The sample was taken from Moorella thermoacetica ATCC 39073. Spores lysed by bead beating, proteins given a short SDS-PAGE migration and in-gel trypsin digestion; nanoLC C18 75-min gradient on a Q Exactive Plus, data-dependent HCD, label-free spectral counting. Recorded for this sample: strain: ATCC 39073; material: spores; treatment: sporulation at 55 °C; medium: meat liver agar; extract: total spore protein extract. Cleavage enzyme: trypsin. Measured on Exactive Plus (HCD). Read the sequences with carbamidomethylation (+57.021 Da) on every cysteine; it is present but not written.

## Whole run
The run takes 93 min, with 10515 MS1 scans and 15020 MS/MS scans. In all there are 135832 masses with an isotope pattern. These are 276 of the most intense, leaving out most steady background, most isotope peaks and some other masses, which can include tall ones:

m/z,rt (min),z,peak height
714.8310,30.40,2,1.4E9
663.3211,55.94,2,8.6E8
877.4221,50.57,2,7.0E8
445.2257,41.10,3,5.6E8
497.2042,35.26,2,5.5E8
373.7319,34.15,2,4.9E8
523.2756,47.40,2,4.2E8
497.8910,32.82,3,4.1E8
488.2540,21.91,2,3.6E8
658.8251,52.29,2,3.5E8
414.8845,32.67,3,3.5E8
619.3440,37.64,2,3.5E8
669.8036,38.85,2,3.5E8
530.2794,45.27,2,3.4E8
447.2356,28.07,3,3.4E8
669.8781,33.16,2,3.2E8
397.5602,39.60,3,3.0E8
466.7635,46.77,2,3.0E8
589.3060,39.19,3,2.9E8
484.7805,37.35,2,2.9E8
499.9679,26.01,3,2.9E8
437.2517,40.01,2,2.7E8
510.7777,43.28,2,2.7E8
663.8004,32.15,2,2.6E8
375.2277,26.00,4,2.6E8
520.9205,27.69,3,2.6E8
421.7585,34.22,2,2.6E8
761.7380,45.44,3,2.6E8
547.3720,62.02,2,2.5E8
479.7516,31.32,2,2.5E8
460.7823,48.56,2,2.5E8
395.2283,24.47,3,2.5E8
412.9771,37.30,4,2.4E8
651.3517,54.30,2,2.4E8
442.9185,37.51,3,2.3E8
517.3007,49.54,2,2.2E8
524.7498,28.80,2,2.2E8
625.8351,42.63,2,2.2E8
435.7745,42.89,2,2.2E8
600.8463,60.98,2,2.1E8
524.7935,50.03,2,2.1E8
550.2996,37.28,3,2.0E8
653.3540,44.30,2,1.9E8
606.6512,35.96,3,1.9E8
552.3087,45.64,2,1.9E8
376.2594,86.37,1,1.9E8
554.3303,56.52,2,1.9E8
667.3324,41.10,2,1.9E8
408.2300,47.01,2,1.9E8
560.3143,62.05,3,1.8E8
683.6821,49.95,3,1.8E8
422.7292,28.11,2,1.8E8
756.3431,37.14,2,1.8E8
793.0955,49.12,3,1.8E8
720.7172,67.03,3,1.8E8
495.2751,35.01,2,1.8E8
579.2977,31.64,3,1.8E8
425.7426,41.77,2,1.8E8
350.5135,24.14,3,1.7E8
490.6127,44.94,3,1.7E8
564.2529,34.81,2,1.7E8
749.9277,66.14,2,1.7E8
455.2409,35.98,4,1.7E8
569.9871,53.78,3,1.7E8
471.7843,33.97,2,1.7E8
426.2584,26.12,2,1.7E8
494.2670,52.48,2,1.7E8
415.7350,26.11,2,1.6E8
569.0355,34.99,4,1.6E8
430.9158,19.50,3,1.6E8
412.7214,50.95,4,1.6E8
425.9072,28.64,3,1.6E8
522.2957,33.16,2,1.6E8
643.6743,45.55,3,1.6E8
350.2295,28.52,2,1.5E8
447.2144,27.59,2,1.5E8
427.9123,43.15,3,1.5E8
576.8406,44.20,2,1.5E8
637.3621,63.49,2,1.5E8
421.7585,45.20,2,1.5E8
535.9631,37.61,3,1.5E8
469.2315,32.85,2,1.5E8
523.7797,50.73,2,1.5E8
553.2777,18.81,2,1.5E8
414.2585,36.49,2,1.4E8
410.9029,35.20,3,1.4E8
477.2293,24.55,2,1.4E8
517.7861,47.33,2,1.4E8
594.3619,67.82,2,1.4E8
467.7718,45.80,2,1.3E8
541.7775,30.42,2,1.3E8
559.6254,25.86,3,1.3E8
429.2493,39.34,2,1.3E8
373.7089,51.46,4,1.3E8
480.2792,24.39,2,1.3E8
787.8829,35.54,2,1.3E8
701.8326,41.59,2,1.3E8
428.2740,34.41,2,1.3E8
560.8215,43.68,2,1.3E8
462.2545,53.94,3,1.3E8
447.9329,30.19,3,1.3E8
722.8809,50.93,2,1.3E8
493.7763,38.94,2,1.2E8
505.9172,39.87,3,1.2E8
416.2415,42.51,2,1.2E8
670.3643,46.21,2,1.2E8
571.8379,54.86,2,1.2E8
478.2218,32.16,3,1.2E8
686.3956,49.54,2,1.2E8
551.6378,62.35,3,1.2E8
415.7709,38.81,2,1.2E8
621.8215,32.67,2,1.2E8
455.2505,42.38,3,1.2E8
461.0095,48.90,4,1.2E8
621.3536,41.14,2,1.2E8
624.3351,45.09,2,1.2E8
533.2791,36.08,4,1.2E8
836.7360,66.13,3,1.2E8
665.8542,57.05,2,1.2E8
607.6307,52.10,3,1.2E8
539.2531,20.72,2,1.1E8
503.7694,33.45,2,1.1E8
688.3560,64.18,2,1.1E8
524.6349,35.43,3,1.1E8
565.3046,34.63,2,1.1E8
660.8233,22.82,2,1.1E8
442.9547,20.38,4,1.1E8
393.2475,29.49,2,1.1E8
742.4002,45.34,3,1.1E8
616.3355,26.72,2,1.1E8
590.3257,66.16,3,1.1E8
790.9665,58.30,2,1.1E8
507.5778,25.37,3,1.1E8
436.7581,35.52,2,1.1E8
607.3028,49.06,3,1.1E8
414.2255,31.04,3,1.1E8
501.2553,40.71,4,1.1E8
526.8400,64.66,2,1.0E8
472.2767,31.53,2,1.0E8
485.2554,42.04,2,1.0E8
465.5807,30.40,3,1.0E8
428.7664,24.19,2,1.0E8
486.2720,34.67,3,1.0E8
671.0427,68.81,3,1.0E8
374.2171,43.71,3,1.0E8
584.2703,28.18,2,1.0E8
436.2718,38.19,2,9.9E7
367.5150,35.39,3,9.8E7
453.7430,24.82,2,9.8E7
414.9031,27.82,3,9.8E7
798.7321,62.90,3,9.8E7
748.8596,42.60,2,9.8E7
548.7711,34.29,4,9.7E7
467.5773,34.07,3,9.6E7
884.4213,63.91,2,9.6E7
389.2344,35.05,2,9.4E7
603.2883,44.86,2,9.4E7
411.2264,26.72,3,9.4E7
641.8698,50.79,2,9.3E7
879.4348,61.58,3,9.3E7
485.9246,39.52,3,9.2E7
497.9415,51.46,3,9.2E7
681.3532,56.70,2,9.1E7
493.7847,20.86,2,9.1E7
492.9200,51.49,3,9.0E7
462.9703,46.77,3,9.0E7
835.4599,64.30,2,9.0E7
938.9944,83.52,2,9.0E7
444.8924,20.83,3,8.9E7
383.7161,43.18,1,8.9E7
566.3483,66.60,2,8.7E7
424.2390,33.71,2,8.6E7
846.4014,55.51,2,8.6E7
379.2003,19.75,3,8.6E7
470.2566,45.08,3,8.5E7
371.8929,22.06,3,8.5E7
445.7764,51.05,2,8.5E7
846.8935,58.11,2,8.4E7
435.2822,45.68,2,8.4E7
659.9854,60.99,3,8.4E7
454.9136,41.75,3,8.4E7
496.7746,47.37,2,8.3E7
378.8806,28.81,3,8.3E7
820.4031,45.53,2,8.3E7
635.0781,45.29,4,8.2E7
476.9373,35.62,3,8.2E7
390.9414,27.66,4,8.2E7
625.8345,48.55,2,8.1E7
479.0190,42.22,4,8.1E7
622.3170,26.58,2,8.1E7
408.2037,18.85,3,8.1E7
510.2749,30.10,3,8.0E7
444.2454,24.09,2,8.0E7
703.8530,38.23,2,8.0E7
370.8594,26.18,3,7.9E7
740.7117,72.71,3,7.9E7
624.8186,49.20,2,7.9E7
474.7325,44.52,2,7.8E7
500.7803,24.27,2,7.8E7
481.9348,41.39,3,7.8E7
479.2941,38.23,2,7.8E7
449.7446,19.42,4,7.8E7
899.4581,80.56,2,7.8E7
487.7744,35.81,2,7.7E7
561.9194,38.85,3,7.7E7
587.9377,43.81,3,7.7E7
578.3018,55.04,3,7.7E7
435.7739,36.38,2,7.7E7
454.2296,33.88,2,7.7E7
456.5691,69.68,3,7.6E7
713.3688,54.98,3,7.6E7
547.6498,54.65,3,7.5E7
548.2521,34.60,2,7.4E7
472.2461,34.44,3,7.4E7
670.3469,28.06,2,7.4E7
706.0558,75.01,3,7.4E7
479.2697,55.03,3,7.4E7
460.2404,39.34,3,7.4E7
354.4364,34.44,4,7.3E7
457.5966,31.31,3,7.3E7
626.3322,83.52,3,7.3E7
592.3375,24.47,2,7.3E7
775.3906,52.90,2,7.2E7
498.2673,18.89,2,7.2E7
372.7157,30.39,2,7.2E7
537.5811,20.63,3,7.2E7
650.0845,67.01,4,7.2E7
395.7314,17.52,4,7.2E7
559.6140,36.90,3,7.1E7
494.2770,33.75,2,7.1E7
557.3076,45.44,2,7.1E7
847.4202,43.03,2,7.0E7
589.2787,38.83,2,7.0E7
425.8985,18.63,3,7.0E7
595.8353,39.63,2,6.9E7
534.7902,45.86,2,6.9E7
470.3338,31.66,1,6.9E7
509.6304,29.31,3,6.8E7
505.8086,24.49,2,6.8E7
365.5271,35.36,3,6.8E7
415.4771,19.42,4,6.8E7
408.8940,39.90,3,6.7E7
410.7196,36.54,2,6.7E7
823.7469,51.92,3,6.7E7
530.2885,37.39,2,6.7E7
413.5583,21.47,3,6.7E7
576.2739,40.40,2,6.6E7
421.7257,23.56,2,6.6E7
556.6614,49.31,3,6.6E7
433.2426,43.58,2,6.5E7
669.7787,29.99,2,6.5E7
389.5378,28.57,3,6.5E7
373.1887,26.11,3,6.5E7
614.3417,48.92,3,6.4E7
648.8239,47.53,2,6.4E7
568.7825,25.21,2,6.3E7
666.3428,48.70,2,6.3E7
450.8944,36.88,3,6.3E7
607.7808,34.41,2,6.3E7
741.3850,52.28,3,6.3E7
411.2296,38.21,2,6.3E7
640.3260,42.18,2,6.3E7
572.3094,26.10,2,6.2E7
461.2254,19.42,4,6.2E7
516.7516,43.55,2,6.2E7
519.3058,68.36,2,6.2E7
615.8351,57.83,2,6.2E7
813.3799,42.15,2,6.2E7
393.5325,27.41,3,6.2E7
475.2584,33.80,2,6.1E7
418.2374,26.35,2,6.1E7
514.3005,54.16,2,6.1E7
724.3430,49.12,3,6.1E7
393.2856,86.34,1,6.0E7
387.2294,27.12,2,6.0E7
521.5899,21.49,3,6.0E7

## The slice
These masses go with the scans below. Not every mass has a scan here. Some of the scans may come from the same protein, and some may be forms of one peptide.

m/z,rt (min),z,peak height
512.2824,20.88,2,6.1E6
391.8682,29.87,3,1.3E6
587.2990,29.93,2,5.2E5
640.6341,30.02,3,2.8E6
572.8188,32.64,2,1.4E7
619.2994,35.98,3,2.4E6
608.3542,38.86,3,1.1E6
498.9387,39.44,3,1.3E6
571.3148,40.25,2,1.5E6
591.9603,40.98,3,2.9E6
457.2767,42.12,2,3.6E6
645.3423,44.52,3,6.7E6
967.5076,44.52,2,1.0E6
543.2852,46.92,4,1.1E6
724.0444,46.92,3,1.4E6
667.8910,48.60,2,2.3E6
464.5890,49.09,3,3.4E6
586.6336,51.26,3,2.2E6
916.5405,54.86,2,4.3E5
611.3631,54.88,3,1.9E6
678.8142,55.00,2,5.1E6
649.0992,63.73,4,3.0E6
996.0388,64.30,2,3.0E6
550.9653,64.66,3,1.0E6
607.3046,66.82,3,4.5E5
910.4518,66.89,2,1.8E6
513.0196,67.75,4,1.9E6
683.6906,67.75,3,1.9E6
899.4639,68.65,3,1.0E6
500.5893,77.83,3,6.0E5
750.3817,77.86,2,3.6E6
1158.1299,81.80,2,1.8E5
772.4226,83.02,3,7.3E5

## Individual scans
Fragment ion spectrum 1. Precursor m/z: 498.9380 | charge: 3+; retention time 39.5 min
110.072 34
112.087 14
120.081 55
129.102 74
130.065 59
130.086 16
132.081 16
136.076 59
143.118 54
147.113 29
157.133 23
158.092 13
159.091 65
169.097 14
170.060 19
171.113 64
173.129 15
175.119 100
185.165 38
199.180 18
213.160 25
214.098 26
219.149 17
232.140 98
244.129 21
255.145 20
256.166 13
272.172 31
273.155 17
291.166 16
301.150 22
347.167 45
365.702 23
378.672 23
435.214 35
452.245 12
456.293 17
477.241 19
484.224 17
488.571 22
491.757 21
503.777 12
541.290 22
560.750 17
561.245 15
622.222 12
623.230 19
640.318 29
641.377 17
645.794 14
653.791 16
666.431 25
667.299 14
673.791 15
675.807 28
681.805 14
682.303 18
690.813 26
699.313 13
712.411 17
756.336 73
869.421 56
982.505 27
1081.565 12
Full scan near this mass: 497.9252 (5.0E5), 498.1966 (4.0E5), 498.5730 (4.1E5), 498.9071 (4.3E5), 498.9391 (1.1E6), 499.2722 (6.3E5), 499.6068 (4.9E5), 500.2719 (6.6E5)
Candidate peptides:
- LGSGVVILGSQHN[Deamidated]GR, 99%
Source protein: Alanine--tRNA ligase (alaS, Q2RHZ3)
Peaks accounted for: 110.072 -> immonium H, 112.087 -> immonium R-NH3, 143.118 -> a2, 158.092 -> y1-NH3, 171.113 -> b2, 175.119 -> y1, 232.140 -> y2, 244.129 -> int(SGV), 256.166 -> int(GVV), 301.150 -> int(GSGV), 347.167 -> y3, 378.672 -> y7++, 435.214 -> y8++, 484.224 -> y4, 491.757 -> y9++, 541.290 -> y10++, 699.313 -> y6, 756.336 -> y7, 869.421 -> y8, 982.505 -> y9, 1081.565 -> y10

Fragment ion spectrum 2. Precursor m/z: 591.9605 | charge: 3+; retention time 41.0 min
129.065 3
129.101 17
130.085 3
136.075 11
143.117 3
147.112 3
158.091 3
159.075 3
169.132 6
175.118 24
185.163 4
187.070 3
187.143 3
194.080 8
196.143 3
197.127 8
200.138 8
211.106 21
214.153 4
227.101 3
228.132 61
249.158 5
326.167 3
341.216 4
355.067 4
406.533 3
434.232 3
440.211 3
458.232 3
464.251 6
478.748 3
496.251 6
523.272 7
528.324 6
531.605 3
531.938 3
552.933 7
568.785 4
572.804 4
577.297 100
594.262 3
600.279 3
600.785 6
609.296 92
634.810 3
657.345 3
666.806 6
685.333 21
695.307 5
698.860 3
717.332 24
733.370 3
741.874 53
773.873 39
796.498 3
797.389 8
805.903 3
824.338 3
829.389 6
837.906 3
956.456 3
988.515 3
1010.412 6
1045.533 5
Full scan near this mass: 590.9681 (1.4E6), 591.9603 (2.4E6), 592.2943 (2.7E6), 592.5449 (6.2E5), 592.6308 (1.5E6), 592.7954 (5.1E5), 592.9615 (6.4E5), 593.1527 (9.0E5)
Candidate peptides:
- VQITDPEALREM[Oxidation]AER, 90%
Source protein: Alanine--tRNA ligase (alaS, Q2RHZ3)
Peaks accounted for: 158.091 -> y1-NH3, 175.118 -> y1, 200.138 -> a2, 211.106 -> b2-NH3, 227.101 -> int(PE), 228.132 -> b2, 341.216 -> b3, 458.232 -> y4-CH4SO, 464.251 -> y8-CH4SO++, 496.251 -> y8++, 577.297 -> y10-CH4SO++, 600.785 -> y10-NH3++, 609.296 -> y10++, 634.810 -> y11-CH4SO++, 666.806 -> y11++, 685.333 -> y12-CH4SO++, 717.332 -> y12++, 741.874 -> y13-CH4SO++, 773.873 -> y13++, 805.903 -> y14-CH4SO++, 829.389 -> y14-NH3++, 837.906 -> y14++

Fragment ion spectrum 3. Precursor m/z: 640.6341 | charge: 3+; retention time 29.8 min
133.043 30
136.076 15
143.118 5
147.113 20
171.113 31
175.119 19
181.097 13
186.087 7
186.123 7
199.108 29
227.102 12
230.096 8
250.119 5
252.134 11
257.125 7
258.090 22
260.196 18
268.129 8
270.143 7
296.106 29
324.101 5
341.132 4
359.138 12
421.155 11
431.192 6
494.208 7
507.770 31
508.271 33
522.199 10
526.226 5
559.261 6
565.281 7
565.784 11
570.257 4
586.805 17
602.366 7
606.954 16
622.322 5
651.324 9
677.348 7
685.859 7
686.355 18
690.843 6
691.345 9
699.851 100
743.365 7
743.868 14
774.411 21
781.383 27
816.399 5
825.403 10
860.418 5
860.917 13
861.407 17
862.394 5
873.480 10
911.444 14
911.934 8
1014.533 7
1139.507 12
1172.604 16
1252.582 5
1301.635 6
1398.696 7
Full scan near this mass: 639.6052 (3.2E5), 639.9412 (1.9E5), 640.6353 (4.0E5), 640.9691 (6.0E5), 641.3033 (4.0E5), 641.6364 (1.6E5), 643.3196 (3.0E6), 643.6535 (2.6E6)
Candidate peptides:
- TPCYPEGGGQVGDRGELK, 99%
Source protein: Alanine--tRNA ligase (alaS, Q2RHZ3)
Peaks accounted for: 133.043 -> immonium C(cam), 136.076 -> immonium Y, 147.113 -> y1, 171.113 -> a2, 181.097 -> b2-H2O, 186.087 -> int(GQ), 199.108 -> b2, 227.102 -> int(PE), 230.096 -> int(PC-CO), 258.090 -> int(PC), 260.196 -> y2, 296.106 -> int(CY-CO), 324.101 -> int(CY), 341.132 -> b3-H2O, 359.138 -> b3, 421.155 -> int(PCY), 494.208 -> a4, 522.199 -> b4, 526.226 -> int(PEGGGQ), 586.805 -> y12++, 602.366 -> y5, 606.954 -> y17+++, 651.324 -> y13++, 690.843 -> y14-H2O++, 691.345 -> y14-NH3++, 699.851 -> y14++, 774.411 -> y7, 781.383 -> y15++, 861.407 -> y16++, 873.480 -> y8, 1172.604 -> y12, 1301.635 -> y13, 1398.696 -> y14

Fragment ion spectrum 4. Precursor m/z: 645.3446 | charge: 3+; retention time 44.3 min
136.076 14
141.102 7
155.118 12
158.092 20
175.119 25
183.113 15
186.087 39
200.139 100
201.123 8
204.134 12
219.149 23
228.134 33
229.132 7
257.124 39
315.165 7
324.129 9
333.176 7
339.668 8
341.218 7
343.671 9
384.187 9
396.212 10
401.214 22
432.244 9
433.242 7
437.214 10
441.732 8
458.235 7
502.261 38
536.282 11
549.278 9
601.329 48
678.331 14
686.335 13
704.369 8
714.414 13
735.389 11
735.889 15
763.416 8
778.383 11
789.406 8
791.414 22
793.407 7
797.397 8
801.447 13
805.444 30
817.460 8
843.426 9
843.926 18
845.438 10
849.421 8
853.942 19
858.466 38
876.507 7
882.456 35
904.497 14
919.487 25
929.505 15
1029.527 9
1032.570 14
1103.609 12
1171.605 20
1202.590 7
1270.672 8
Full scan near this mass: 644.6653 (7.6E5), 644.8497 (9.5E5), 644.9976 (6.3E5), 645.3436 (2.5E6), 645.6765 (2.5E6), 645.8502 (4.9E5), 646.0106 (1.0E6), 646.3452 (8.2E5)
Candidate peptides:
- NILGEHVNQAGSLVTPER, 90%
Source protein: Alanine--tRNA ligase (alaS, Q2RHZ3)
Peaks accounted for: 158.092 -> y1-NH3, 175.119 -> y1, 183.113 -> int(SL-H2O), 200.139 -> a2, 201.123 -> int(SL), 228.134 -> b2, 257.124 -> int(QAG), 324.129 -> int(GEH), 341.218 -> b3, 384.187 -> y3-NH3, 401.214 -> y3, 437.214 -> int(LGEH), 502.261 -> y4, 601.329 -> y5, 704.369 -> y13++, 714.414 -> y6, 763.416 -> b7, 797.397 -> y15++, 801.447 -> y7, 845.438 -> y16-NH3++, 853.942 -> y16++, 858.466 -> y8, 929.505 -> y9, 1171.605 -> y11, 1202.590 -> b12-H2O, 1270.672 -> y12

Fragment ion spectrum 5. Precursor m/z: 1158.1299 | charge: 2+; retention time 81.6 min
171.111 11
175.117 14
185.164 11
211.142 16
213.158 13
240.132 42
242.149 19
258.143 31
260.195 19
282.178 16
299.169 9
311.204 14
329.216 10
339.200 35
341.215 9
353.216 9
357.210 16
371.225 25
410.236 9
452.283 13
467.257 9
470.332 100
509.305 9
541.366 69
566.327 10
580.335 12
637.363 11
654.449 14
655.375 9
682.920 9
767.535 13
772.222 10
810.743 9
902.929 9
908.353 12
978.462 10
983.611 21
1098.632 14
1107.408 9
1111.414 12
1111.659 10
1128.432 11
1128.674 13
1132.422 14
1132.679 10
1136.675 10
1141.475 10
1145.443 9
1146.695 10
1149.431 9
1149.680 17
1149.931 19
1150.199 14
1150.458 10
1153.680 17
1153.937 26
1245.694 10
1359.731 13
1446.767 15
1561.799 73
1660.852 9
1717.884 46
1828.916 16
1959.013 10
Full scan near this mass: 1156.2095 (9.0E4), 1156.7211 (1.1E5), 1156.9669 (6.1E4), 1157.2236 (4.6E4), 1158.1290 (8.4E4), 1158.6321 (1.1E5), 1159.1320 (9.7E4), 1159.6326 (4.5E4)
Candidate peptides:
- VASVLQGVDSNFDTDLIAPLIK, 50%
- VASVLQGVDSNFDTDLLAPLIK, 50%
I/L variants: identical fragment masses.
Source protein: Alanine--tRNA ligase (alaS, Q2RHZ3)
Peaks accounted for (best match): 171.111 -> b2, 185.164 -> int(VL-CO), 211.142 -> int(PL), 213.158 -> int(VL), 240.132 -> b3-H2O, 242.149 -> int(LQ), 258.143 -> b3, 260.195 -> y2, 282.178 -> int(IAP), 299.169 -> int(LQG), 329.216 -> a4, 339.200 -> b4-H2O, 341.215 -> int(VLQ), 357.210 -> b4, 371.225 -> int(ASVL), 452.283 -> b5-H2O, 470.332 -> y4, 541.366 -> y5, 580.335 -> b6-H2O, 637.363 -> b7-H2O, 654.449 -> y6, 655.375 -> b7, 767.535 -> y7, 983.611 -> y9, 1098.632 -> y10, 1245.694 -> y11, 1359.731 -> y12, 1446.767 -> y13, 1561.799 -> y14, 1660.852 -> y15, 1717.884 -> y16, 1959.013 -> y18

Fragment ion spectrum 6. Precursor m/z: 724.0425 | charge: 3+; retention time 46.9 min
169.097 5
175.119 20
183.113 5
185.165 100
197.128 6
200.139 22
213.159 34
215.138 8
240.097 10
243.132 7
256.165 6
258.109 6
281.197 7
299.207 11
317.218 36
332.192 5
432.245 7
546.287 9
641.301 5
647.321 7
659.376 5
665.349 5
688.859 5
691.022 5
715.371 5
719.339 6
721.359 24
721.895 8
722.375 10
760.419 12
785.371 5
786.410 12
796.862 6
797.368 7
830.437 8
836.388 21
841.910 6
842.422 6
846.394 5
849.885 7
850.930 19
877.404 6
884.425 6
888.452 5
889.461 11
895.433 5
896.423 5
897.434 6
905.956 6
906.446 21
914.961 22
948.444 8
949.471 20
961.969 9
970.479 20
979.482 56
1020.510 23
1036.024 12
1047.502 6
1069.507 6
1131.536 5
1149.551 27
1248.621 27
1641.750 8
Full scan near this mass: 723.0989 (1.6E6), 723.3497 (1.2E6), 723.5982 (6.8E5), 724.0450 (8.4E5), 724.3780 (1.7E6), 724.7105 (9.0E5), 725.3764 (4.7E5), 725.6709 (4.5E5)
Candidate peptides:
- VIEQEEIRFHETLNDGLK, 99%
Source protein: Alanine--tRNA ligase (alaS, Q2RHZ3)
Peaks accounted for: 185.165 -> a2, 197.128 -> int(TL-H2O), 213.159 -> b2, 215.138 -> int(TL), 240.097 -> int(EQ-H2O), 243.132 -> int(IE), 258.109 -> int(EQ), 299.207 -> y3-H2O, 317.218 -> y3, 432.245 -> y4, 546.287 -> y5, 659.376 -> y6, 665.349 -> y11++, 691.022 -> y17+++, 721.895 -> y12++, 760.419 -> y7, 786.410 -> y13++, 842.422 -> y14-NH3++, 850.930 -> y14++, 889.461 -> y8, 905.956 -> y15-H2O++, 906.446 -> y15-NH3++, 914.961 -> y15++, 970.479 -> y16-H2O++, 979.482 -> y16++, 1036.024 -> y17++

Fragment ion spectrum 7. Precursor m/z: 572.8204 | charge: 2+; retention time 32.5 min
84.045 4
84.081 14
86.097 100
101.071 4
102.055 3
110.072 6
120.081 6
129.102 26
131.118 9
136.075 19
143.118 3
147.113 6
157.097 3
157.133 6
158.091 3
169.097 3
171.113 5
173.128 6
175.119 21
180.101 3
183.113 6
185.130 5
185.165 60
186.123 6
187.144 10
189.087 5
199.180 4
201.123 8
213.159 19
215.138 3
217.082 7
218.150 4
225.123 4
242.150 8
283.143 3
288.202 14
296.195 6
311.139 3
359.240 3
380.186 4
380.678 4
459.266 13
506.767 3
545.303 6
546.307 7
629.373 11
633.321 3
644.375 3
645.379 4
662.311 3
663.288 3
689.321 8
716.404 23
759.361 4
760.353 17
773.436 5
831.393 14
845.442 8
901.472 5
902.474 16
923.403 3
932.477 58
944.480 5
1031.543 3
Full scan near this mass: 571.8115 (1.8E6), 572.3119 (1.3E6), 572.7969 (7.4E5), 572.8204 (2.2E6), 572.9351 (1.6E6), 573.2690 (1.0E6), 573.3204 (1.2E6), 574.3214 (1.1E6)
Candidate peptides:
- LVSESGIGAGVR, 99%
Source protein: Alanine--tRNA ligase (alaS, Q2RHZ3)
Peaks accounted for: 84.045 -> immonium E-H2O, 86.097 -> immonium L/I, 102.055 -> immonium E, 129.102 -> int(GV-CO), 143.118 -> int(GI-CO), 157.097 -> int(GV), 158.091 -> y1-NH3, 171.113 -> int(GI), 175.119 -> y1, 185.165 -> a2, 189.087 -> int(SE-CO), 213.159 -> b2, 217.082 -> int(SE), 242.150 -> int(IGA), 459.266 -> y5, 629.373 -> y7, 716.404 -> y8, 845.442 -> y9, 932.477 -> y10, 1031.543 -> y11

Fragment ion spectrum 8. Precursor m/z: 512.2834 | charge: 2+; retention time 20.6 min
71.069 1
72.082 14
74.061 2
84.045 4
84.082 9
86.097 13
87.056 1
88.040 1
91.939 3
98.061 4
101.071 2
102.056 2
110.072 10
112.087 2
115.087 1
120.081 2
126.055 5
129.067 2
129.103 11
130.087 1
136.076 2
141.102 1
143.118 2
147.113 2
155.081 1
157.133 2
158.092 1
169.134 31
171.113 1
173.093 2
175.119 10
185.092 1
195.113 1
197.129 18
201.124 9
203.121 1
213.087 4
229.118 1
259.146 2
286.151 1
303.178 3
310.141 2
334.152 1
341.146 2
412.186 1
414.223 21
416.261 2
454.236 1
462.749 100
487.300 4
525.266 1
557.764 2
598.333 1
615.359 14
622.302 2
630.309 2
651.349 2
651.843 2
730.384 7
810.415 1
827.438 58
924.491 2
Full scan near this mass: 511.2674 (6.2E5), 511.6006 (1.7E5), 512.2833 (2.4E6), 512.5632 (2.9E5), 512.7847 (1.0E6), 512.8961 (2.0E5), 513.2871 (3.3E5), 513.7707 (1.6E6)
Candidate peptides:
- VPPDQAIQR, 99%
Source protein: Alanine--tRNA ligase (alaS, Q2RHZ3)
Peaks accounted for: 72.082 -> immonium V, 84.045 -> immonium Q-NH3, 86.097 -> immonium L/I, 88.040 -> immonium D, 101.071 -> immonium Q, 112.087 -> immonium R-NH3, 158.092 -> y1-NH3, 169.134 -> a2, 175.119 -> y1, 185.092 -> int(PD-CO), 195.113 -> int(PP), 197.129 -> b2, 213.087 -> int(PD), 286.151 -> y2-NH3, 303.178 -> y2, 310.141 -> int(PPD), 341.146 -> int(PDQ), 412.186 -> int(PDQA), 414.223 -> y7++, 416.261 -> y3, 454.236 -> y8-NH3++, 462.749 -> y8++, 487.300 -> y4, 525.266 -> int(PDQAI), 598.333 -> y5-NH3, 615.359 -> y5, 730.384 -> y6, 810.415 -> y7-NH3, 827.438 -> y7, 924.491 -> y8

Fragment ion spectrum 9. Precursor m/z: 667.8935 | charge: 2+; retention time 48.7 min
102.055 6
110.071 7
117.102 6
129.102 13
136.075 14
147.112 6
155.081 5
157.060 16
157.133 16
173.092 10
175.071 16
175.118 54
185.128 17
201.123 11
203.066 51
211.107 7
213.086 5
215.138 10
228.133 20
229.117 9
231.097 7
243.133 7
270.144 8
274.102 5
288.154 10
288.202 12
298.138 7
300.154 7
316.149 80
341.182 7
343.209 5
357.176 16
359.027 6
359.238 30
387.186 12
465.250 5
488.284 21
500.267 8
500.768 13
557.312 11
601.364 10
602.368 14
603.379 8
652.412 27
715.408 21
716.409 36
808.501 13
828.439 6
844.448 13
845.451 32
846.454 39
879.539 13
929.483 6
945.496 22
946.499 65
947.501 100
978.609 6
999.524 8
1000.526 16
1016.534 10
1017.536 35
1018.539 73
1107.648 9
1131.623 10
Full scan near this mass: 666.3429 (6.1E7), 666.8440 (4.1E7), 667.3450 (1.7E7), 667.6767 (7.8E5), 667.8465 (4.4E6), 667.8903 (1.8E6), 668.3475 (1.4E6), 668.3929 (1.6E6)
Candidate peptides:
- VQEVAGVPVLPAR, 90%
Source protein: Alanine--tRNA ligase (alaS, Q2RHZ3)
Peaks accounted for: 102.055 -> immonium E, 175.118 -> y1, 211.107 -> b2-NH3, 228.133 -> b2, 343.209 -> y3, 357.176 -> b3, 652.412 -> y6, 808.501 -> y8, 879.539 -> y9, 978.609 -> y10, 1107.648 -> y11
Likely also present: SDLATENLEALR, charge 2, m/z 666.34; its peaks: 203.066 -> b2, 288.202 -> y2, 316.149 -> b3, 359.238 -> y3, 387.186 -> b4, 488.284 -> y4, 601.364 -> y5, 715.408 -> y6, 844.448 -> y7, 945.496 -> y8, 1016.534 -> y9

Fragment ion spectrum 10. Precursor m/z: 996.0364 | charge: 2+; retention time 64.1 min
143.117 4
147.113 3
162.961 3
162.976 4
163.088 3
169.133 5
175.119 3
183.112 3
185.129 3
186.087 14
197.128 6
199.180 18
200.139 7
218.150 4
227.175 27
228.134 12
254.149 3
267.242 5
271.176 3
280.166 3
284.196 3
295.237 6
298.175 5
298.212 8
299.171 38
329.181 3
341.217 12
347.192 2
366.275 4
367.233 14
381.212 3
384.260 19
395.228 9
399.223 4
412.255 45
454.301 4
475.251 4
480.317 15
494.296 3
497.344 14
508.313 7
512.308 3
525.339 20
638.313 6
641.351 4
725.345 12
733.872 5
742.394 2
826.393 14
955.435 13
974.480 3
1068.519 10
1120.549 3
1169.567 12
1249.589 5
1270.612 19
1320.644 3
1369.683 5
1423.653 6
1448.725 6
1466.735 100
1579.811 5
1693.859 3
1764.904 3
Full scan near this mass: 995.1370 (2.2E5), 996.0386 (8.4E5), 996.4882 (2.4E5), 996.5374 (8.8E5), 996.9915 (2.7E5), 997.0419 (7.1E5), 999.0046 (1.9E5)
Candidate peptides:
- ILANLPVTTLETSYQEAK, 99%
Source protein: Alanine--tRNA ligase (alaS, Q2RHZ3)
Peaks accounted for: 147.113 -> y1, 169.133 -> int(PV-CO), 185.129 -> int(LA), 186.087 -> int(AN), 197.128 -> int(PV), 199.180 -> a2, 200.139 -> y2-H2O, 218.150 -> y2, 227.175 -> b2, 228.134 -> int(NL), 280.166 -> int(PVT-H2O), 298.175 -> int(PVT), 298.212 -> b3, 299.171 -> int(LAN), 329.181 -> y3-H2O, 347.192 -> y3, 384.260 -> a4, 395.228 -> b4-NH3, 399.223 -> int(PVTT), 412.255 -> b4, 475.251 -> y4, 497.344 -> a5, 508.313 -> b5-NH3, 512.308 -> int(PVTTL), 525.339 -> b5, 638.313 -> y5, 641.351 -> int(PVTTLE), 725.345 -> y6, 733.872 -> y13++, 826.393 -> y7, 955.435 -> y8, 1068.519 -> y9, 1169.567 -> y10, 1270.612 -> y11, 1369.683 -> y12, 1448.725 -> y13-H2O, 1466.735 -> y13, 1579.811 -> y14, 1693.859 -> y15, 1764.904 -> y16

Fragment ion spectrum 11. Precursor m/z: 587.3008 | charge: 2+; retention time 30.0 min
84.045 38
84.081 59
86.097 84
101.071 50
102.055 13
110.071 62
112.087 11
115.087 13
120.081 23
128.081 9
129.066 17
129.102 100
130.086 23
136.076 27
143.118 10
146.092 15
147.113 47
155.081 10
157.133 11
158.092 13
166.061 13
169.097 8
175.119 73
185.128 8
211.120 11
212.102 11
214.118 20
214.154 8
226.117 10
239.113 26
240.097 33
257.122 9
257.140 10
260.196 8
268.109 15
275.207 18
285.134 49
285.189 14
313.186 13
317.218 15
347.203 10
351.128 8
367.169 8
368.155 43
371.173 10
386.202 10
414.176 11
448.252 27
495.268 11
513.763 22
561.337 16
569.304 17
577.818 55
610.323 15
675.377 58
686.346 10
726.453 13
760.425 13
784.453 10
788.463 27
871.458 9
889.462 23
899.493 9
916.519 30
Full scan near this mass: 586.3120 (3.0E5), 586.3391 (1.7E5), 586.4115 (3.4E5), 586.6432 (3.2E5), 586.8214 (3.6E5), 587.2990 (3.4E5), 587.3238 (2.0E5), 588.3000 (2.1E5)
Compared with scan 6, the neutral mass is about 996.52 Da lighter. The peaks in common include scan 6's y3, y7 and y8.
Candidate peptides:
- FHETLNDGLK, 99%
Source protein: Alanine--tRNA ligase (alaS, Q2RHZ3)
Peaks accounted for: 84.045 -> immonium E-H2O, 84.081 -> immonium K-NH3, 86.097 -> immonium L/I, 102.055 -> immonium E, 110.071 -> immonium H, 120.081 -> immonium F, 129.102 -> y1-H2O, 130.086 -> y1-NH3, 147.113 -> y1, 257.140 -> a2, 260.196 -> y2, 285.134 -> b2, 317.218 -> y3, 368.155 -> int(HET), 414.176 -> b3, 513.763 -> y9++, 760.425 -> y7, 871.458 -> y8-H2O, 889.462 -> y8

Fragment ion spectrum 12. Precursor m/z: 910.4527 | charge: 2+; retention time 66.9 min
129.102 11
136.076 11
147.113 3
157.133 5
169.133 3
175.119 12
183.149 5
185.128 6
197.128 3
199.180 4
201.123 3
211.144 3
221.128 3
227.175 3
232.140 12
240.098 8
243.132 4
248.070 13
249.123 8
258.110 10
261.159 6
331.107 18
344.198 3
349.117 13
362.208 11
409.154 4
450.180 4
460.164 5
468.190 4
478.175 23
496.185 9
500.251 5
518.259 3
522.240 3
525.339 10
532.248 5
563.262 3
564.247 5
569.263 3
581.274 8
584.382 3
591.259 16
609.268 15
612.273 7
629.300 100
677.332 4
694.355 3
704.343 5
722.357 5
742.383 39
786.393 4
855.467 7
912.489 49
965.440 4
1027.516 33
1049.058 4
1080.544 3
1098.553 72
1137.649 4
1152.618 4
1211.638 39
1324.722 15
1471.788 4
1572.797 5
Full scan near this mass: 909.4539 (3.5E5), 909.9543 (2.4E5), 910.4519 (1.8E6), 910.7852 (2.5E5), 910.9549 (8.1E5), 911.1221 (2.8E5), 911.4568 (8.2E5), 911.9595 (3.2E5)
Candidate peptides:
- SCTFLIADGILPGNEGR, 99%
Source protein: Alanine--tRNA ligase (alaS, Q2RHZ3)
Peaks accounted for: 157.133 -> int(IA-CO), 175.119 -> y1, 183.149 -> int(LP-CO), 185.128 -> int(IA), 199.180 -> int(LI-CO), 211.144 -> int(LP), 221.128 -> int(TF-CO), 227.175 -> int(LI), 232.140 -> y2, 248.070 -> b2, 249.123 -> int(TF), 261.159 -> int(FL), 331.107 -> b3-H2O, 344.198 -> int(TFL-H2O), 349.117 -> b3, 362.208 -> int(TFL), 409.154 -> int(CTF), 468.190 -> a4, 478.175 -> b4-H2O, 496.185 -> b4, 522.240 -> int(CTFL), 532.248 -> y5, 581.274 -> a5, 591.259 -> b5-H2O, 609.268 -> b5, 612.273 -> y6-NH3, 629.300 -> y6, 694.355 -> a6, 704.343 -> b6-H2O, 722.357 -> b6, 742.383 -> y7, 855.467 -> y8, 912.489 -> y9, 965.440 -> b9, 1027.516 -> y10, 1080.544 -> y11-H2O, 1098.553 -> y11, 1211.638 -> y12, 1324.722 -> y13, 1471.788 -> y14

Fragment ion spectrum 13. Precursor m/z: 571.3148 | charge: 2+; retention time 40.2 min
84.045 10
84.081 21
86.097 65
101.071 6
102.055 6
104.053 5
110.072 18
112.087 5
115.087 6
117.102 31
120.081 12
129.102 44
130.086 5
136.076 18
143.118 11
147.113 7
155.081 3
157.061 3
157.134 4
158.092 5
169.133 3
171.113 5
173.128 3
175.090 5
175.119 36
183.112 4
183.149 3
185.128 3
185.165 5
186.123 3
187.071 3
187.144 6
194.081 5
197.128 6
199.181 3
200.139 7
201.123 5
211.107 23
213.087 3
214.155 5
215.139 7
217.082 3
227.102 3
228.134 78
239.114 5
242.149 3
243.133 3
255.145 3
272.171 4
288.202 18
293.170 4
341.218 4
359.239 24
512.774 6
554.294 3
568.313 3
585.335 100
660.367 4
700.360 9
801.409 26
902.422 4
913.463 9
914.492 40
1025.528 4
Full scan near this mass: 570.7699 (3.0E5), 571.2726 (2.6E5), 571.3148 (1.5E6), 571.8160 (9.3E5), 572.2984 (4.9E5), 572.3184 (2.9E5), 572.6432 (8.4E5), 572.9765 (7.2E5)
Relative to scan 2, the neutral mass is about 632.24 Da lighter. The peaks in common include that scan's b2, b3 and y1. Moved by the same mass, divided by the ion's charge: that scan's y10++ to 293.170 (y5++ here).
Candidate peptides:
- VQITDPEALR, 99%
Source protein: Alanine--tRNA ligase (alaS, Q2RHZ3)
Peaks accounted for: 84.045 -> immonium E-H2O, 86.097 -> immonium L/I, 101.071 -> immonium Q, 102.055 -> immonium E, 112.087 -> immonium R-NH3, 157.134 -> int(AL-CO), 158.092 -> y1-NH3, 175.119 -> y1, 185.128 -> int(AL), 187.144 -> int(IT-CO), 197.128 -> int(IT-H2O), 200.139 -> a2, 211.107 -> b2-NH3, 213.087 -> int(DP), 214.155 -> int(QI-CO), 215.139 -> int(IT), 217.082 -> int(TD), 227.102 -> int(PE), 228.134 -> b2, 242.149 -> int(QI), 288.202 -> y2, 293.170 -> y5++, 341.218 -> b3, 359.239 -> y3, 512.774 -> y9-H2O++, 568.313 -> y5-NH3, 585.335 -> y5, 700.360 -> y6, 801.409 -> y7, 914.492 -> y8, 1025.528 -> y9-NH3

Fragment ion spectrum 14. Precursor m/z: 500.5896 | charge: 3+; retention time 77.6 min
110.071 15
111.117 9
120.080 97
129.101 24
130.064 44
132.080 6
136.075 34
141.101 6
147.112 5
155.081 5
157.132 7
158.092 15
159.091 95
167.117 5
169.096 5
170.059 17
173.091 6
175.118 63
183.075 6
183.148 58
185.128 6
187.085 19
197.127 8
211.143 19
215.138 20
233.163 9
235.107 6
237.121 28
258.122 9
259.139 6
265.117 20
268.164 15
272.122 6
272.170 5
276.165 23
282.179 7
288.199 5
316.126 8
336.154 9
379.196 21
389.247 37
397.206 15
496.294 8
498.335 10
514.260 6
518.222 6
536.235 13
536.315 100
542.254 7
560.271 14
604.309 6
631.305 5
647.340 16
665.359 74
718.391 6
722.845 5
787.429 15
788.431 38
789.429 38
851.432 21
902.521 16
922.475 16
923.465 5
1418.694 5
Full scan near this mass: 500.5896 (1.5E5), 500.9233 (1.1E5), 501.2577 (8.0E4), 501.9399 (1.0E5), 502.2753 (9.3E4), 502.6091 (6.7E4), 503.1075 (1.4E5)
Candidate peptides:
- EAITYAWEFLTR, 99%
Source protein: Alanine--tRNA ligase (alaS, Q2RHZ3)
Peaks accounted for: 120.080 -> immonium F, 136.075 -> immonium Y, 157.132 -> int(AI-CO), 158.092 -> y1-NH3, 159.091 -> immonium W, 173.091 -> a2, 175.118 -> y1, 183.075 -> b2-H2O, 185.128 -> int(AI), 197.127 -> int(IT-H2O), 215.138 -> int(IT), 235.107 -> int(YA), 237.121 -> int(TY-CO), 258.122 -> int(AW), 259.139 -> y2-NH3, 265.117 -> int(TY), 276.165 -> y2, 316.126 -> int(WE), 336.154 -> int(TYA), 389.247 -> y3, 397.206 -> b4-H2O, 536.315 -> y4, 560.271 -> b5-H2O, 631.305 -> b6-H2O, 647.340 -> y5-H2O, 665.359 -> y5, 851.432 -> y6, 922.475 -> y7

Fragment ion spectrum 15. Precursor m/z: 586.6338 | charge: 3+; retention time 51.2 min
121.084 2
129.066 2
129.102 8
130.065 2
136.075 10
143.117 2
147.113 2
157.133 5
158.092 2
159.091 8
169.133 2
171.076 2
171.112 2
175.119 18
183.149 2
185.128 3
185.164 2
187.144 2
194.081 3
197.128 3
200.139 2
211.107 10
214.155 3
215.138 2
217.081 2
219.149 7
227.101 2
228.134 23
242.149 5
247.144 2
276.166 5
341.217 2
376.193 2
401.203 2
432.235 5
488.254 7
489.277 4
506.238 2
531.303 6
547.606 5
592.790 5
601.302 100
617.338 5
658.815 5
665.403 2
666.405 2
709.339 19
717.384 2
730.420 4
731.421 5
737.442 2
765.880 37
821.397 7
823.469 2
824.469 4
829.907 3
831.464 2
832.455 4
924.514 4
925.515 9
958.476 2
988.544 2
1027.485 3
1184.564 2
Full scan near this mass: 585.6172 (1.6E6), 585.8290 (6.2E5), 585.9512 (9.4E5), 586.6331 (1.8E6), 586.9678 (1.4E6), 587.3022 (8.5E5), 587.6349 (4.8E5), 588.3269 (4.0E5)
Compared with scan 2, this peptide measures about 15.98 Da lighter. Shared peaks include that scan's b2, b3 and y1. Shifted by that mass, divided by the ion's charge: scan 2's y8++ to 488.254, y10++ to 601.302, y11++ to 658.815, y12++ to 709.339, y13++ to 765.880.
Candidate peptides:
- VQITDPEALREMAER, 99%
Source protein: Alanine--tRNA ligase (alaS, Q2RHZ3)
Peaks accounted for: 157.133 -> int(AL-CO), 158.092 -> y1-NH3, 175.119 -> y1, 185.128 -> int(AL), 187.144 -> int(IT-CO), 197.128 -> int(IT-H2O), 200.139 -> a2, 211.107 -> b2-NH3, 214.155 -> int(QI-CO), 215.138 -> int(IT), 217.081 -> int(TD), 227.101 -> int(PE), 228.134 -> b2, 242.149 -> int(QI), 341.217 -> b3, 488.254 -> y8++, 506.238 -> y4, 592.790 -> y10-NH3++, 601.302 -> y10++, 658.815 -> y11++, 709.339 -> y12++, 765.880 -> y13++, 821.397 -> y14-NH3++, 829.907 -> y14++, 958.476 -> y8-NH3, 1184.564 -> y10-NH3
Likely also present: NTDGSTDYGILQINSR, charge 3, m/z 585.28; its peaks: 376.193 -> y3, 489.277 -> y4, 617.338 -> y5, 730.420 -> y6

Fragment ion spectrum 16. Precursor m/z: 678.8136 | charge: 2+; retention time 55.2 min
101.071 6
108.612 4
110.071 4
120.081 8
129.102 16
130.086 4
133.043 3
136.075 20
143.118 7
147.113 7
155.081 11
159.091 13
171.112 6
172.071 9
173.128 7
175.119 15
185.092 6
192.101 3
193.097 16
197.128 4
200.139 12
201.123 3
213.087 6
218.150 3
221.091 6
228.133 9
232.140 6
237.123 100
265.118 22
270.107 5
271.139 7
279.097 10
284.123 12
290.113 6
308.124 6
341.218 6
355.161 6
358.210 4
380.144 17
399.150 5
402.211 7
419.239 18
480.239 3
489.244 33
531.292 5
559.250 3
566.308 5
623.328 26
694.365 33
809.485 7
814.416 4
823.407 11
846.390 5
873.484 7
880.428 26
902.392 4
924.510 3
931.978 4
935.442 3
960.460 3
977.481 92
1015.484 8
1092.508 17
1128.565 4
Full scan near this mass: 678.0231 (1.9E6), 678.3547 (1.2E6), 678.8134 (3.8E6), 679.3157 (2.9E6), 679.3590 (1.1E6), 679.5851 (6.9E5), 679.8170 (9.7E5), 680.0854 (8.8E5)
Candidate peptides:
- TYDPGEAGFPFR, 99%
Source protein: Alanine--tRNA ligase (alaS, Q2RHZ3)
Peaks accounted for: 120.081 -> immonium F, 136.075 -> immonium Y, 155.081 -> int(PG), 175.119 -> y1, 185.092 -> int(DP-CO), 213.087 -> int(DP), 237.123 -> a2, 265.118 -> b2, 270.107 -> int(DPG), 279.097 -> int(YD), 284.123 -> int(PGE), 355.161 -> int(PGEA), 380.144 -> b3, 399.150 -> int(DPGE), 402.211 -> y3-NH3, 419.239 -> y3, 480.239 -> y9-H2O++, 489.244 -> y9++, 559.250 -> int(PGEAGF), 566.308 -> y4, 623.328 -> y5, 694.365 -> y6, 823.407 -> y7, 880.428 -> y8, 960.460 -> y9-NH3, 977.481 -> y9, 1092.508 -> y10

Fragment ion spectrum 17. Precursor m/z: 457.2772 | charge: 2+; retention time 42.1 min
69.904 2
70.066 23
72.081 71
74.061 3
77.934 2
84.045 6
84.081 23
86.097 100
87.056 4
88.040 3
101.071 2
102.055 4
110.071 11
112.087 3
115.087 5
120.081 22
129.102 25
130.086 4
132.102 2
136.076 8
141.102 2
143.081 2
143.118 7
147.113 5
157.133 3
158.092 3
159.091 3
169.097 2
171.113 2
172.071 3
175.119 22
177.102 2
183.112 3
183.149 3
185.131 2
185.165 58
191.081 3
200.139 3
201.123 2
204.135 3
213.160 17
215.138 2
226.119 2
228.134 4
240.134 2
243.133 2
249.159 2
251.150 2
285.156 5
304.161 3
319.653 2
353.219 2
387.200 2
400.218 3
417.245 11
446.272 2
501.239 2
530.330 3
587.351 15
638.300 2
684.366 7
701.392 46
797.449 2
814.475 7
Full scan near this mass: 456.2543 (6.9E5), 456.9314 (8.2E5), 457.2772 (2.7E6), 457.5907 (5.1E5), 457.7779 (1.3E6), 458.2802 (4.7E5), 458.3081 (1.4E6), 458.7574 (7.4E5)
Candidate peptides:
- VLNGILER, 99%
Source protein: Alanine--tRNA ligase (alaS, Q2RHZ3)
Peaks accounted for: 72.081 -> immonium V, 84.045 -> immonium E-H2O, 86.097 -> immonium L/I, 87.056 -> immonium N, 102.055 -> immonium E, 112.087 -> immonium R-NH3, 143.118 -> int(GI-CO), 158.092 -> y1-NH3, 171.113 -> int(GI), 172.071 -> int(NG), 175.119 -> y1, 185.165 -> a2, 200.139 -> int(LN-CO), 213.160 -> b2, 215.138 -> int(LE-CO), 228.134 -> int(LN), 243.133 -> int(LE), 285.156 -> int(LNG), 304.161 -> y2, 400.218 -> y3-NH3, 417.245 -> y3, 530.330 -> y4, 587.351 -> y5, 684.366 -> y6-NH3, 701.392 -> y6, 797.449 -> y7-NH3, 814.475 -> y7

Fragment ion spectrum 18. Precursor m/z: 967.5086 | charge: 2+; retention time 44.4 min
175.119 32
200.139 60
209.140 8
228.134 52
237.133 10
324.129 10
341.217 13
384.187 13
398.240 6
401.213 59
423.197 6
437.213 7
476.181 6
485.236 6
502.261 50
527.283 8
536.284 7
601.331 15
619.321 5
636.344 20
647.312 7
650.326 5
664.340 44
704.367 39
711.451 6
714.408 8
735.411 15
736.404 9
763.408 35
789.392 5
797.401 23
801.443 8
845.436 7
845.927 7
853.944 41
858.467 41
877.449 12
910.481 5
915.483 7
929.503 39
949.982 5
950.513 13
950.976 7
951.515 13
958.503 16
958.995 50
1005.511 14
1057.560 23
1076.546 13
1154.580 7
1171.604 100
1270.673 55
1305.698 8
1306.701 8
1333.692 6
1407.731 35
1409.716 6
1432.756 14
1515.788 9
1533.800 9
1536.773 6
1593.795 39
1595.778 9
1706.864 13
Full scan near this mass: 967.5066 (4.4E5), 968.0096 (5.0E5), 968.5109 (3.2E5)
Same neutral mass as scan 4, at another charge and at about the same time. Recurring here: that scan's y7, y8, y9, y11, y12, y13++, y15++ and y16++.
Candidate peptides:
- NILGEHVNQAGSLVTPER, 99%
Source protein: Alanine--tRNA ligase (alaS, Q2RHZ3)
Peaks accounted for: 175.119 -> y1, 200.139 -> a2, 209.140 -> int(HV-CO), 228.134 -> b2, 237.133 -> int(HV), 324.129 -> int(GEH), 341.217 -> b3, 384.187 -> y3-NH3, 398.240 -> b4, 401.213 -> y3, 423.197 -> int(GEHV), 437.213 -> int(LGEH), 485.236 -> y4-NH3, 502.261 -> y4, 527.283 -> b5, 601.331 -> y5, 636.344 -> a6, 647.312 -> b6-NH3, 664.340 -> b6, 704.367 -> y13++, 714.408 -> y6, 735.411 -> a7, 763.408 -> b7, 797.401 -> y15++, 801.443 -> y7, 845.436 -> y16-NH3++, 853.944 -> y16++, 858.467 -> y8, 877.449 -> b8, 910.481 -> y17++, 929.503 -> y9, 958.503 -> parent-H2O++, 958.995 -> parent-NH3++, 1005.511 -> b9, 1057.560 -> y10, 1076.546 -> b10, 1154.580 -> y11-NH3, 1171.604 -> y11, 1270.673 -> y12, 1333.692 -> b13, 1407.731 -> y13, 1432.756 -> b14, 1515.788 -> b15-H2O, 1533.800 -> b15, 1536.773 -> y14, 1593.795 -> y15, 1706.864 -> y16

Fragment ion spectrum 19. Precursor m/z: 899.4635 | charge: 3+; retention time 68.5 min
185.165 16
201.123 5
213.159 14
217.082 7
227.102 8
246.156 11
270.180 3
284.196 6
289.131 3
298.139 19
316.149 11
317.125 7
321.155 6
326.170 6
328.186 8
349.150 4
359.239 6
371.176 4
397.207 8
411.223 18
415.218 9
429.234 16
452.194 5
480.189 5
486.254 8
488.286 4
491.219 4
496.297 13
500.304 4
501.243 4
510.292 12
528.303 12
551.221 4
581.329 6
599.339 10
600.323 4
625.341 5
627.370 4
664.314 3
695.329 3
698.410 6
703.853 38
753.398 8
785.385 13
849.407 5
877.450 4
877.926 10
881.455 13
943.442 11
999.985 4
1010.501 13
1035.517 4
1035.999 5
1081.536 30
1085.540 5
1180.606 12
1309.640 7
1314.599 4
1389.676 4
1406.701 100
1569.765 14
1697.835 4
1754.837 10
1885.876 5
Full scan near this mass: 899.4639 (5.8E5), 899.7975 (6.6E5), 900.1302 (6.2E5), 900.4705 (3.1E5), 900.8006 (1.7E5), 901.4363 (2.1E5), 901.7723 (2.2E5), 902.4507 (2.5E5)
Candidate peptides:
- LVDTVVAIMGGAYPEVAEQQEHIAR, 99%
Source protein: Alanine--tRNA ligase (alaS, Q2RHZ3)
Peaks accounted for: 185.165 -> a2, 201.123 -> int(TV), 213.159 -> b2, 217.082 -> int(DT), 227.102 -> int(PE), 246.156 -> y2, 270.180 -> int(VVA), 284.196 -> int(VAI), 298.139 -> int(VDT-H2O), 316.149 -> int(VDT), 317.125 -> int(MGGA), 326.170 -> int(PEV), 328.186 -> b3, 349.150 -> int(GGAY), 359.239 -> y3, 397.207 -> int(PEVA), 411.223 -> b4-H2O, 415.218 -> int(VDTV), 429.234 -> b4, 496.297 -> y4, 500.304 -> a5, 510.292 -> b5-H2O, 528.303 -> b5, 625.341 -> y5, 627.370 -> b6, 698.410 -> b7, 703.853 -> y12++, 753.398 -> y6, 785.385 -> y13++, 849.407 -> y15++, 877.926 -> y16++, 881.455 -> y7, 943.442 -> y17++, 999.985 -> y18++, 1010.501 -> y8, 1081.536 -> y9, 1180.606 -> y10, 1309.640 -> y11, 1389.676 -> y12-NH3, 1406.701 -> y12, 1569.765 -> y13, 1697.835 -> y15, 1754.837 -> y16, 1885.876 -> y17

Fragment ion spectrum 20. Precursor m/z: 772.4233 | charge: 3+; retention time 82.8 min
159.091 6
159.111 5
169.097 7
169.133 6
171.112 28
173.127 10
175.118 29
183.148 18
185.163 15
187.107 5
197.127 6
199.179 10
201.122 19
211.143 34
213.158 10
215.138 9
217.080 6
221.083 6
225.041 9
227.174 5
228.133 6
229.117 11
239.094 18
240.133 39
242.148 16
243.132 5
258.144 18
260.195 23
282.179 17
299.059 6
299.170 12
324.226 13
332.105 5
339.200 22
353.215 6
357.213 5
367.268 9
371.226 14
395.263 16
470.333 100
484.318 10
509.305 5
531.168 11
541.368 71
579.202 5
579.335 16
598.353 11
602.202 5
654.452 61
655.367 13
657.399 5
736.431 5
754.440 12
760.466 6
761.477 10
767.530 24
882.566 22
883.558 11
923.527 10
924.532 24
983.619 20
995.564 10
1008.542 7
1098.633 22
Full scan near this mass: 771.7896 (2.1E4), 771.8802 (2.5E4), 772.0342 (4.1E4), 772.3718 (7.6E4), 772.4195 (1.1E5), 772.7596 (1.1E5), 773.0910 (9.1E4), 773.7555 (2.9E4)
Candidate peptides:
- VASVLQGVDSNFDTDLIAPLIK, 50%
- VASVLQGVDSNFDTDLLAPLIK, 50%
I/L variants: identical fragment masses.
Source protein: Alanine--tRNA ligase (alaS, Q2RHZ3)
Peaks accounted for (best match): 159.111 -> int(SV-CO), 169.097 -> int(AP), 171.112 -> b2, 183.148 -> int(PL-CO), 185.163 -> int(VL-CO), 187.107 -> int(SV), 199.179 -> int(LI-CO), 201.122 -> int(DL-CO), 211.143 -> int(PL), 213.158 -> int(VL), 217.080 -> int(DT), 227.174 -> int(LI), 229.117 -> int(DL), 240.133 -> b3-H2O, 242.148 -> int(LQ), 258.144 -> b3, 260.195 -> y2, 282.179 -> int(IAP), 299.170 -> int(LQG), 324.226 -> int(PLI), 332.105 -> int(DTD), 339.200 -> b4-H2O, 357.213 -> b4, 371.226 -> int(ASVL), 395.263 -> int(LIAP), 470.333 -> y4, 541.368 -> y5, 598.353 -> b6, 654.452 -> y6, 655.367 -> b7, 736.431 -> b8-H2O, 754.440 -> b8, 767.530 -> y7, 882.566 -> y8, 983.619 -> y9, 1098.633 -> y10

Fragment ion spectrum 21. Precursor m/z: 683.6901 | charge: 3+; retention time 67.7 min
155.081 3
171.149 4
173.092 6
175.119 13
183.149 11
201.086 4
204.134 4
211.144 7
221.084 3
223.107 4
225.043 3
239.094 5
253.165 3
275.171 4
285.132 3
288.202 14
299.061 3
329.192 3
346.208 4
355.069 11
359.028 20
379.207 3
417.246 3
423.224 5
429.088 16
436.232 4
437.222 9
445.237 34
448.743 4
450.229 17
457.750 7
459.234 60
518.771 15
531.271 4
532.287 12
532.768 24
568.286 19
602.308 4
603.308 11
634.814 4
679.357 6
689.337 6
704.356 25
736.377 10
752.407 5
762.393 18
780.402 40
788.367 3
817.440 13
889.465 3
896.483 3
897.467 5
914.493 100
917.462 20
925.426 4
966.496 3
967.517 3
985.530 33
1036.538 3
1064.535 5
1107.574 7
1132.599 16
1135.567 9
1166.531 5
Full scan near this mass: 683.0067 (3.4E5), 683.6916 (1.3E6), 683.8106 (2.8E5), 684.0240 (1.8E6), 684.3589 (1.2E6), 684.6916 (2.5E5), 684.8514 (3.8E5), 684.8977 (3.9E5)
Candidate peptides:
- LRFDFTHFAPLTGEELR, 99%
Source protein: Alanine--tRNA ligase (alaS, Q2RHZ3)
Peaks accounted for: 175.119 -> y1, 183.149 -> int(PL-CO), 211.144 -> int(PL), 253.165 -> b2-NH3, 285.132 -> int(HF), 288.202 -> y2, 417.246 -> y3, 448.743 -> y8-H2O++, 450.229 -> b7-H2O++, 457.750 -> y8++, 459.234 -> b7++, 532.287 -> b4, 532.768 -> b8++, 568.286 -> b9++, 603.308 -> y5, 679.357 -> b5, 704.356 -> y6, 752.407 -> a6, 762.393 -> b6-H2O, 780.402 -> b6, 817.440 -> y7, 889.465 -> a7, 896.483 -> y8-H2O, 897.467 -> y8-NH3, 914.493 -> y8, 917.462 -> b7, 967.517 -> y9-H2O, 985.530 -> y9, 1036.538 -> a8, 1064.535 -> b8, 1107.574 -> a9, 1132.599 -> y10, 1135.567 -> b9

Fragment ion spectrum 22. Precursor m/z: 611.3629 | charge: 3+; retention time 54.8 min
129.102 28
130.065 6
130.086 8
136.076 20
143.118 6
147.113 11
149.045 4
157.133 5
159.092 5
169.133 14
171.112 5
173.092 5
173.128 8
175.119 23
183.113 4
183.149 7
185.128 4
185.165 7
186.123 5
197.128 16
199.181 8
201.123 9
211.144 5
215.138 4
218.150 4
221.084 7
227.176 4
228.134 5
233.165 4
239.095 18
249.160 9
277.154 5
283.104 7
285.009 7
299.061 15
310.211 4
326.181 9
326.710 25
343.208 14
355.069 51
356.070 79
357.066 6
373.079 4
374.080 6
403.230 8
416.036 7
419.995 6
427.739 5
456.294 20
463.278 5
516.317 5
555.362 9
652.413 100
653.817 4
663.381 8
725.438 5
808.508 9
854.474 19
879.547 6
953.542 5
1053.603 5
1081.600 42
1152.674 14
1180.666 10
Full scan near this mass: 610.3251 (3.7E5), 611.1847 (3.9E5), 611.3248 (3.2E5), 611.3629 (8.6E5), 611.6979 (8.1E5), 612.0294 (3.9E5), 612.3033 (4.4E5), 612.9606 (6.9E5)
Against scan 9, this peptide measures about 497.29 Da heavier. The peaks in common include that scan's y1, y3, y6, y8 and y9. Shifted by that mass: scan 9's b2 to 725.438 (b6 here), b3 to 854.474 (b7 here).
Candidate peptides:
- LLDRVQEVAGVPVLPAR, 99%
Source protein: Alanine--tRNA ligase (alaS, Q2RHZ3)
Peaks accounted for: 175.119 -> y1, 199.181 -> a2, 227.176 -> b2, 228.134 -> int(VAG), 310.211 -> int(PVL), 326.181 -> y3-NH3, 326.710 -> y6++, 343.208 -> y3, 427.739 -> b7++, 456.294 -> y4, 555.362 -> y5, 652.413 -> y6, 725.438 -> b6, 808.508 -> y8, 854.474 -> b7, 879.547 -> y9, 953.542 -> b8, 1053.603 -> a10, 1081.600 -> b10, 1152.674 -> a11, 1180.666 -> b11

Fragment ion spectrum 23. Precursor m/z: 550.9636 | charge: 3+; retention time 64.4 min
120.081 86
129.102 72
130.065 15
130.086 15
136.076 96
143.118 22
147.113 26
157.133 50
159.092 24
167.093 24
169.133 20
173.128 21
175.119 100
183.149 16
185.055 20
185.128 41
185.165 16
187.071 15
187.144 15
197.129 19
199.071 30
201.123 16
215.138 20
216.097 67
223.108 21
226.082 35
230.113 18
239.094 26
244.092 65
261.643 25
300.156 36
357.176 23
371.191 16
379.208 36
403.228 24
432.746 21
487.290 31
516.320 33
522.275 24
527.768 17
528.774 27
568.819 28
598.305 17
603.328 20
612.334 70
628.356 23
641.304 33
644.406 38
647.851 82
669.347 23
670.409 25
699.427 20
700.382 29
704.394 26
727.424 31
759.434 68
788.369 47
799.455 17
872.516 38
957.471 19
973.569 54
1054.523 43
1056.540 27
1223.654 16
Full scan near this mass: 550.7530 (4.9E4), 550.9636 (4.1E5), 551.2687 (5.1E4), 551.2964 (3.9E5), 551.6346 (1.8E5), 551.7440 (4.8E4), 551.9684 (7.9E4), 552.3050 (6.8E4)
Candidate peptides:
- NELASYTIDKLLDR, 99%
Source protein: Alanine--tRNA ligase (alaS, Q2RHZ3)
Peaks accounted for: 136.076 -> immonium Y, 157.133 -> int(LA-CO), 175.119 -> y1, 185.128 -> int(LA), 187.144 -> int(TI-CO), 197.129 -> int(TI-H2O), 215.138 -> int(TI), 216.097 -> a2, 226.082 -> b2-H2O, 244.092 -> b2, 357.176 -> b3, 403.228 -> y3, 487.290 -> y8++, 568.819 -> y9++, 603.328 -> y10-H2O++, 612.334 -> y10++, 644.406 -> y5, 647.851 -> y11++, 704.394 -> y12++, 759.434 -> y6, 872.516 -> y7, 973.569 -> y8, 1223.654 -> y10

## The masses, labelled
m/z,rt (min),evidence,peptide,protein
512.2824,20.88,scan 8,VPPDQAIQR,alaS
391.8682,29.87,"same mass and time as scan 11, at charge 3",FHETLNDGLK,alaS
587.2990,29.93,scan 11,FHETLNDGLK,alaS
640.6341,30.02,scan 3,TPCYPEGGGQVGDRGELK,alaS
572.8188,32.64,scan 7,LVSESGIGAGVR,alaS
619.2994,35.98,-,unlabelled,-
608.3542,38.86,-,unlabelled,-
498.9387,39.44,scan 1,LGSGVVILGSQHN[Deamidated]GR,alaS
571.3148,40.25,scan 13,VQITDPEALR,alaS
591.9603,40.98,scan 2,VQITDPEALREM[Oxidation]AER,alaS
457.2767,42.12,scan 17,VLNGILER,alaS
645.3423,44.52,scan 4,NILGEHVNQAGSLVTPER,alaS
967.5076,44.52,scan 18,NILGEHVNQAGSLVTPER,alaS
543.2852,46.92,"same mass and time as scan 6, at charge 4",VIEQEEIRFHETLNDGLK,alaS
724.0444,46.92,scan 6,VIEQEEIRFHETLNDGLK,alaS
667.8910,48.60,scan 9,VQEVAGVPVLPAR,alaS
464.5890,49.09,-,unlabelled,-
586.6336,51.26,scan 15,VQITDPEALREMAER,alaS
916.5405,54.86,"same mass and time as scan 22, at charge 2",LLDRVQEVAGVPVLPAR,alaS
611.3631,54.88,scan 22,LLDRVQEVAGVPVLPAR,alaS
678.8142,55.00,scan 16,TYDPGEAGFPFR,alaS
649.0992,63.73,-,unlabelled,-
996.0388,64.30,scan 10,ILANLPVTTLETSYQEAK,alaS
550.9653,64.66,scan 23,NELASYTIDKLLDR,alaS
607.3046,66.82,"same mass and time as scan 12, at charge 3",SCTFLIADGILPGNEGR,alaS
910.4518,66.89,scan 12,SCTFLIADGILPGNEGR,alaS
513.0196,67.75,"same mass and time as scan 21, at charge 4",LRFDFTHFAPLTGEELR,alaS
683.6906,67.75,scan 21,LRFDFTHFAPLTGEELR,alaS
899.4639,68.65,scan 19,LVDTVVAIMGGAYPEVAEQQEHIAR,alaS
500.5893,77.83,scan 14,EAITYAWEFLTR,alaS
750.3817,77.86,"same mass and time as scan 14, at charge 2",EAITYAWEFLTR,alaS
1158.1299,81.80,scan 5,VASVLQGVDSNFDTDLIAPLIK (I or L uncertain),alaS
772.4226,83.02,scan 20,VASVLQGVDSNFDTDLIAPLIK (I or L uncertain),alaS

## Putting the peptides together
- Scans 1, 2, 3, 4, 5, 6, 7, 8, 9, 10, 11, 12, 13, 14, 15, 16, 17, 18, 19, 20, 21, 22 and 23: 20 peptides of Alanine--tRNA ligase (alaS, Q2RHZ3). These scans cover residues 104-115, 235-256, 265-276, 284-300, 328-378, 499-516, 580-614, 624-641, 686-697, 727-735, 755-796 and 801-815 of its 881 residues.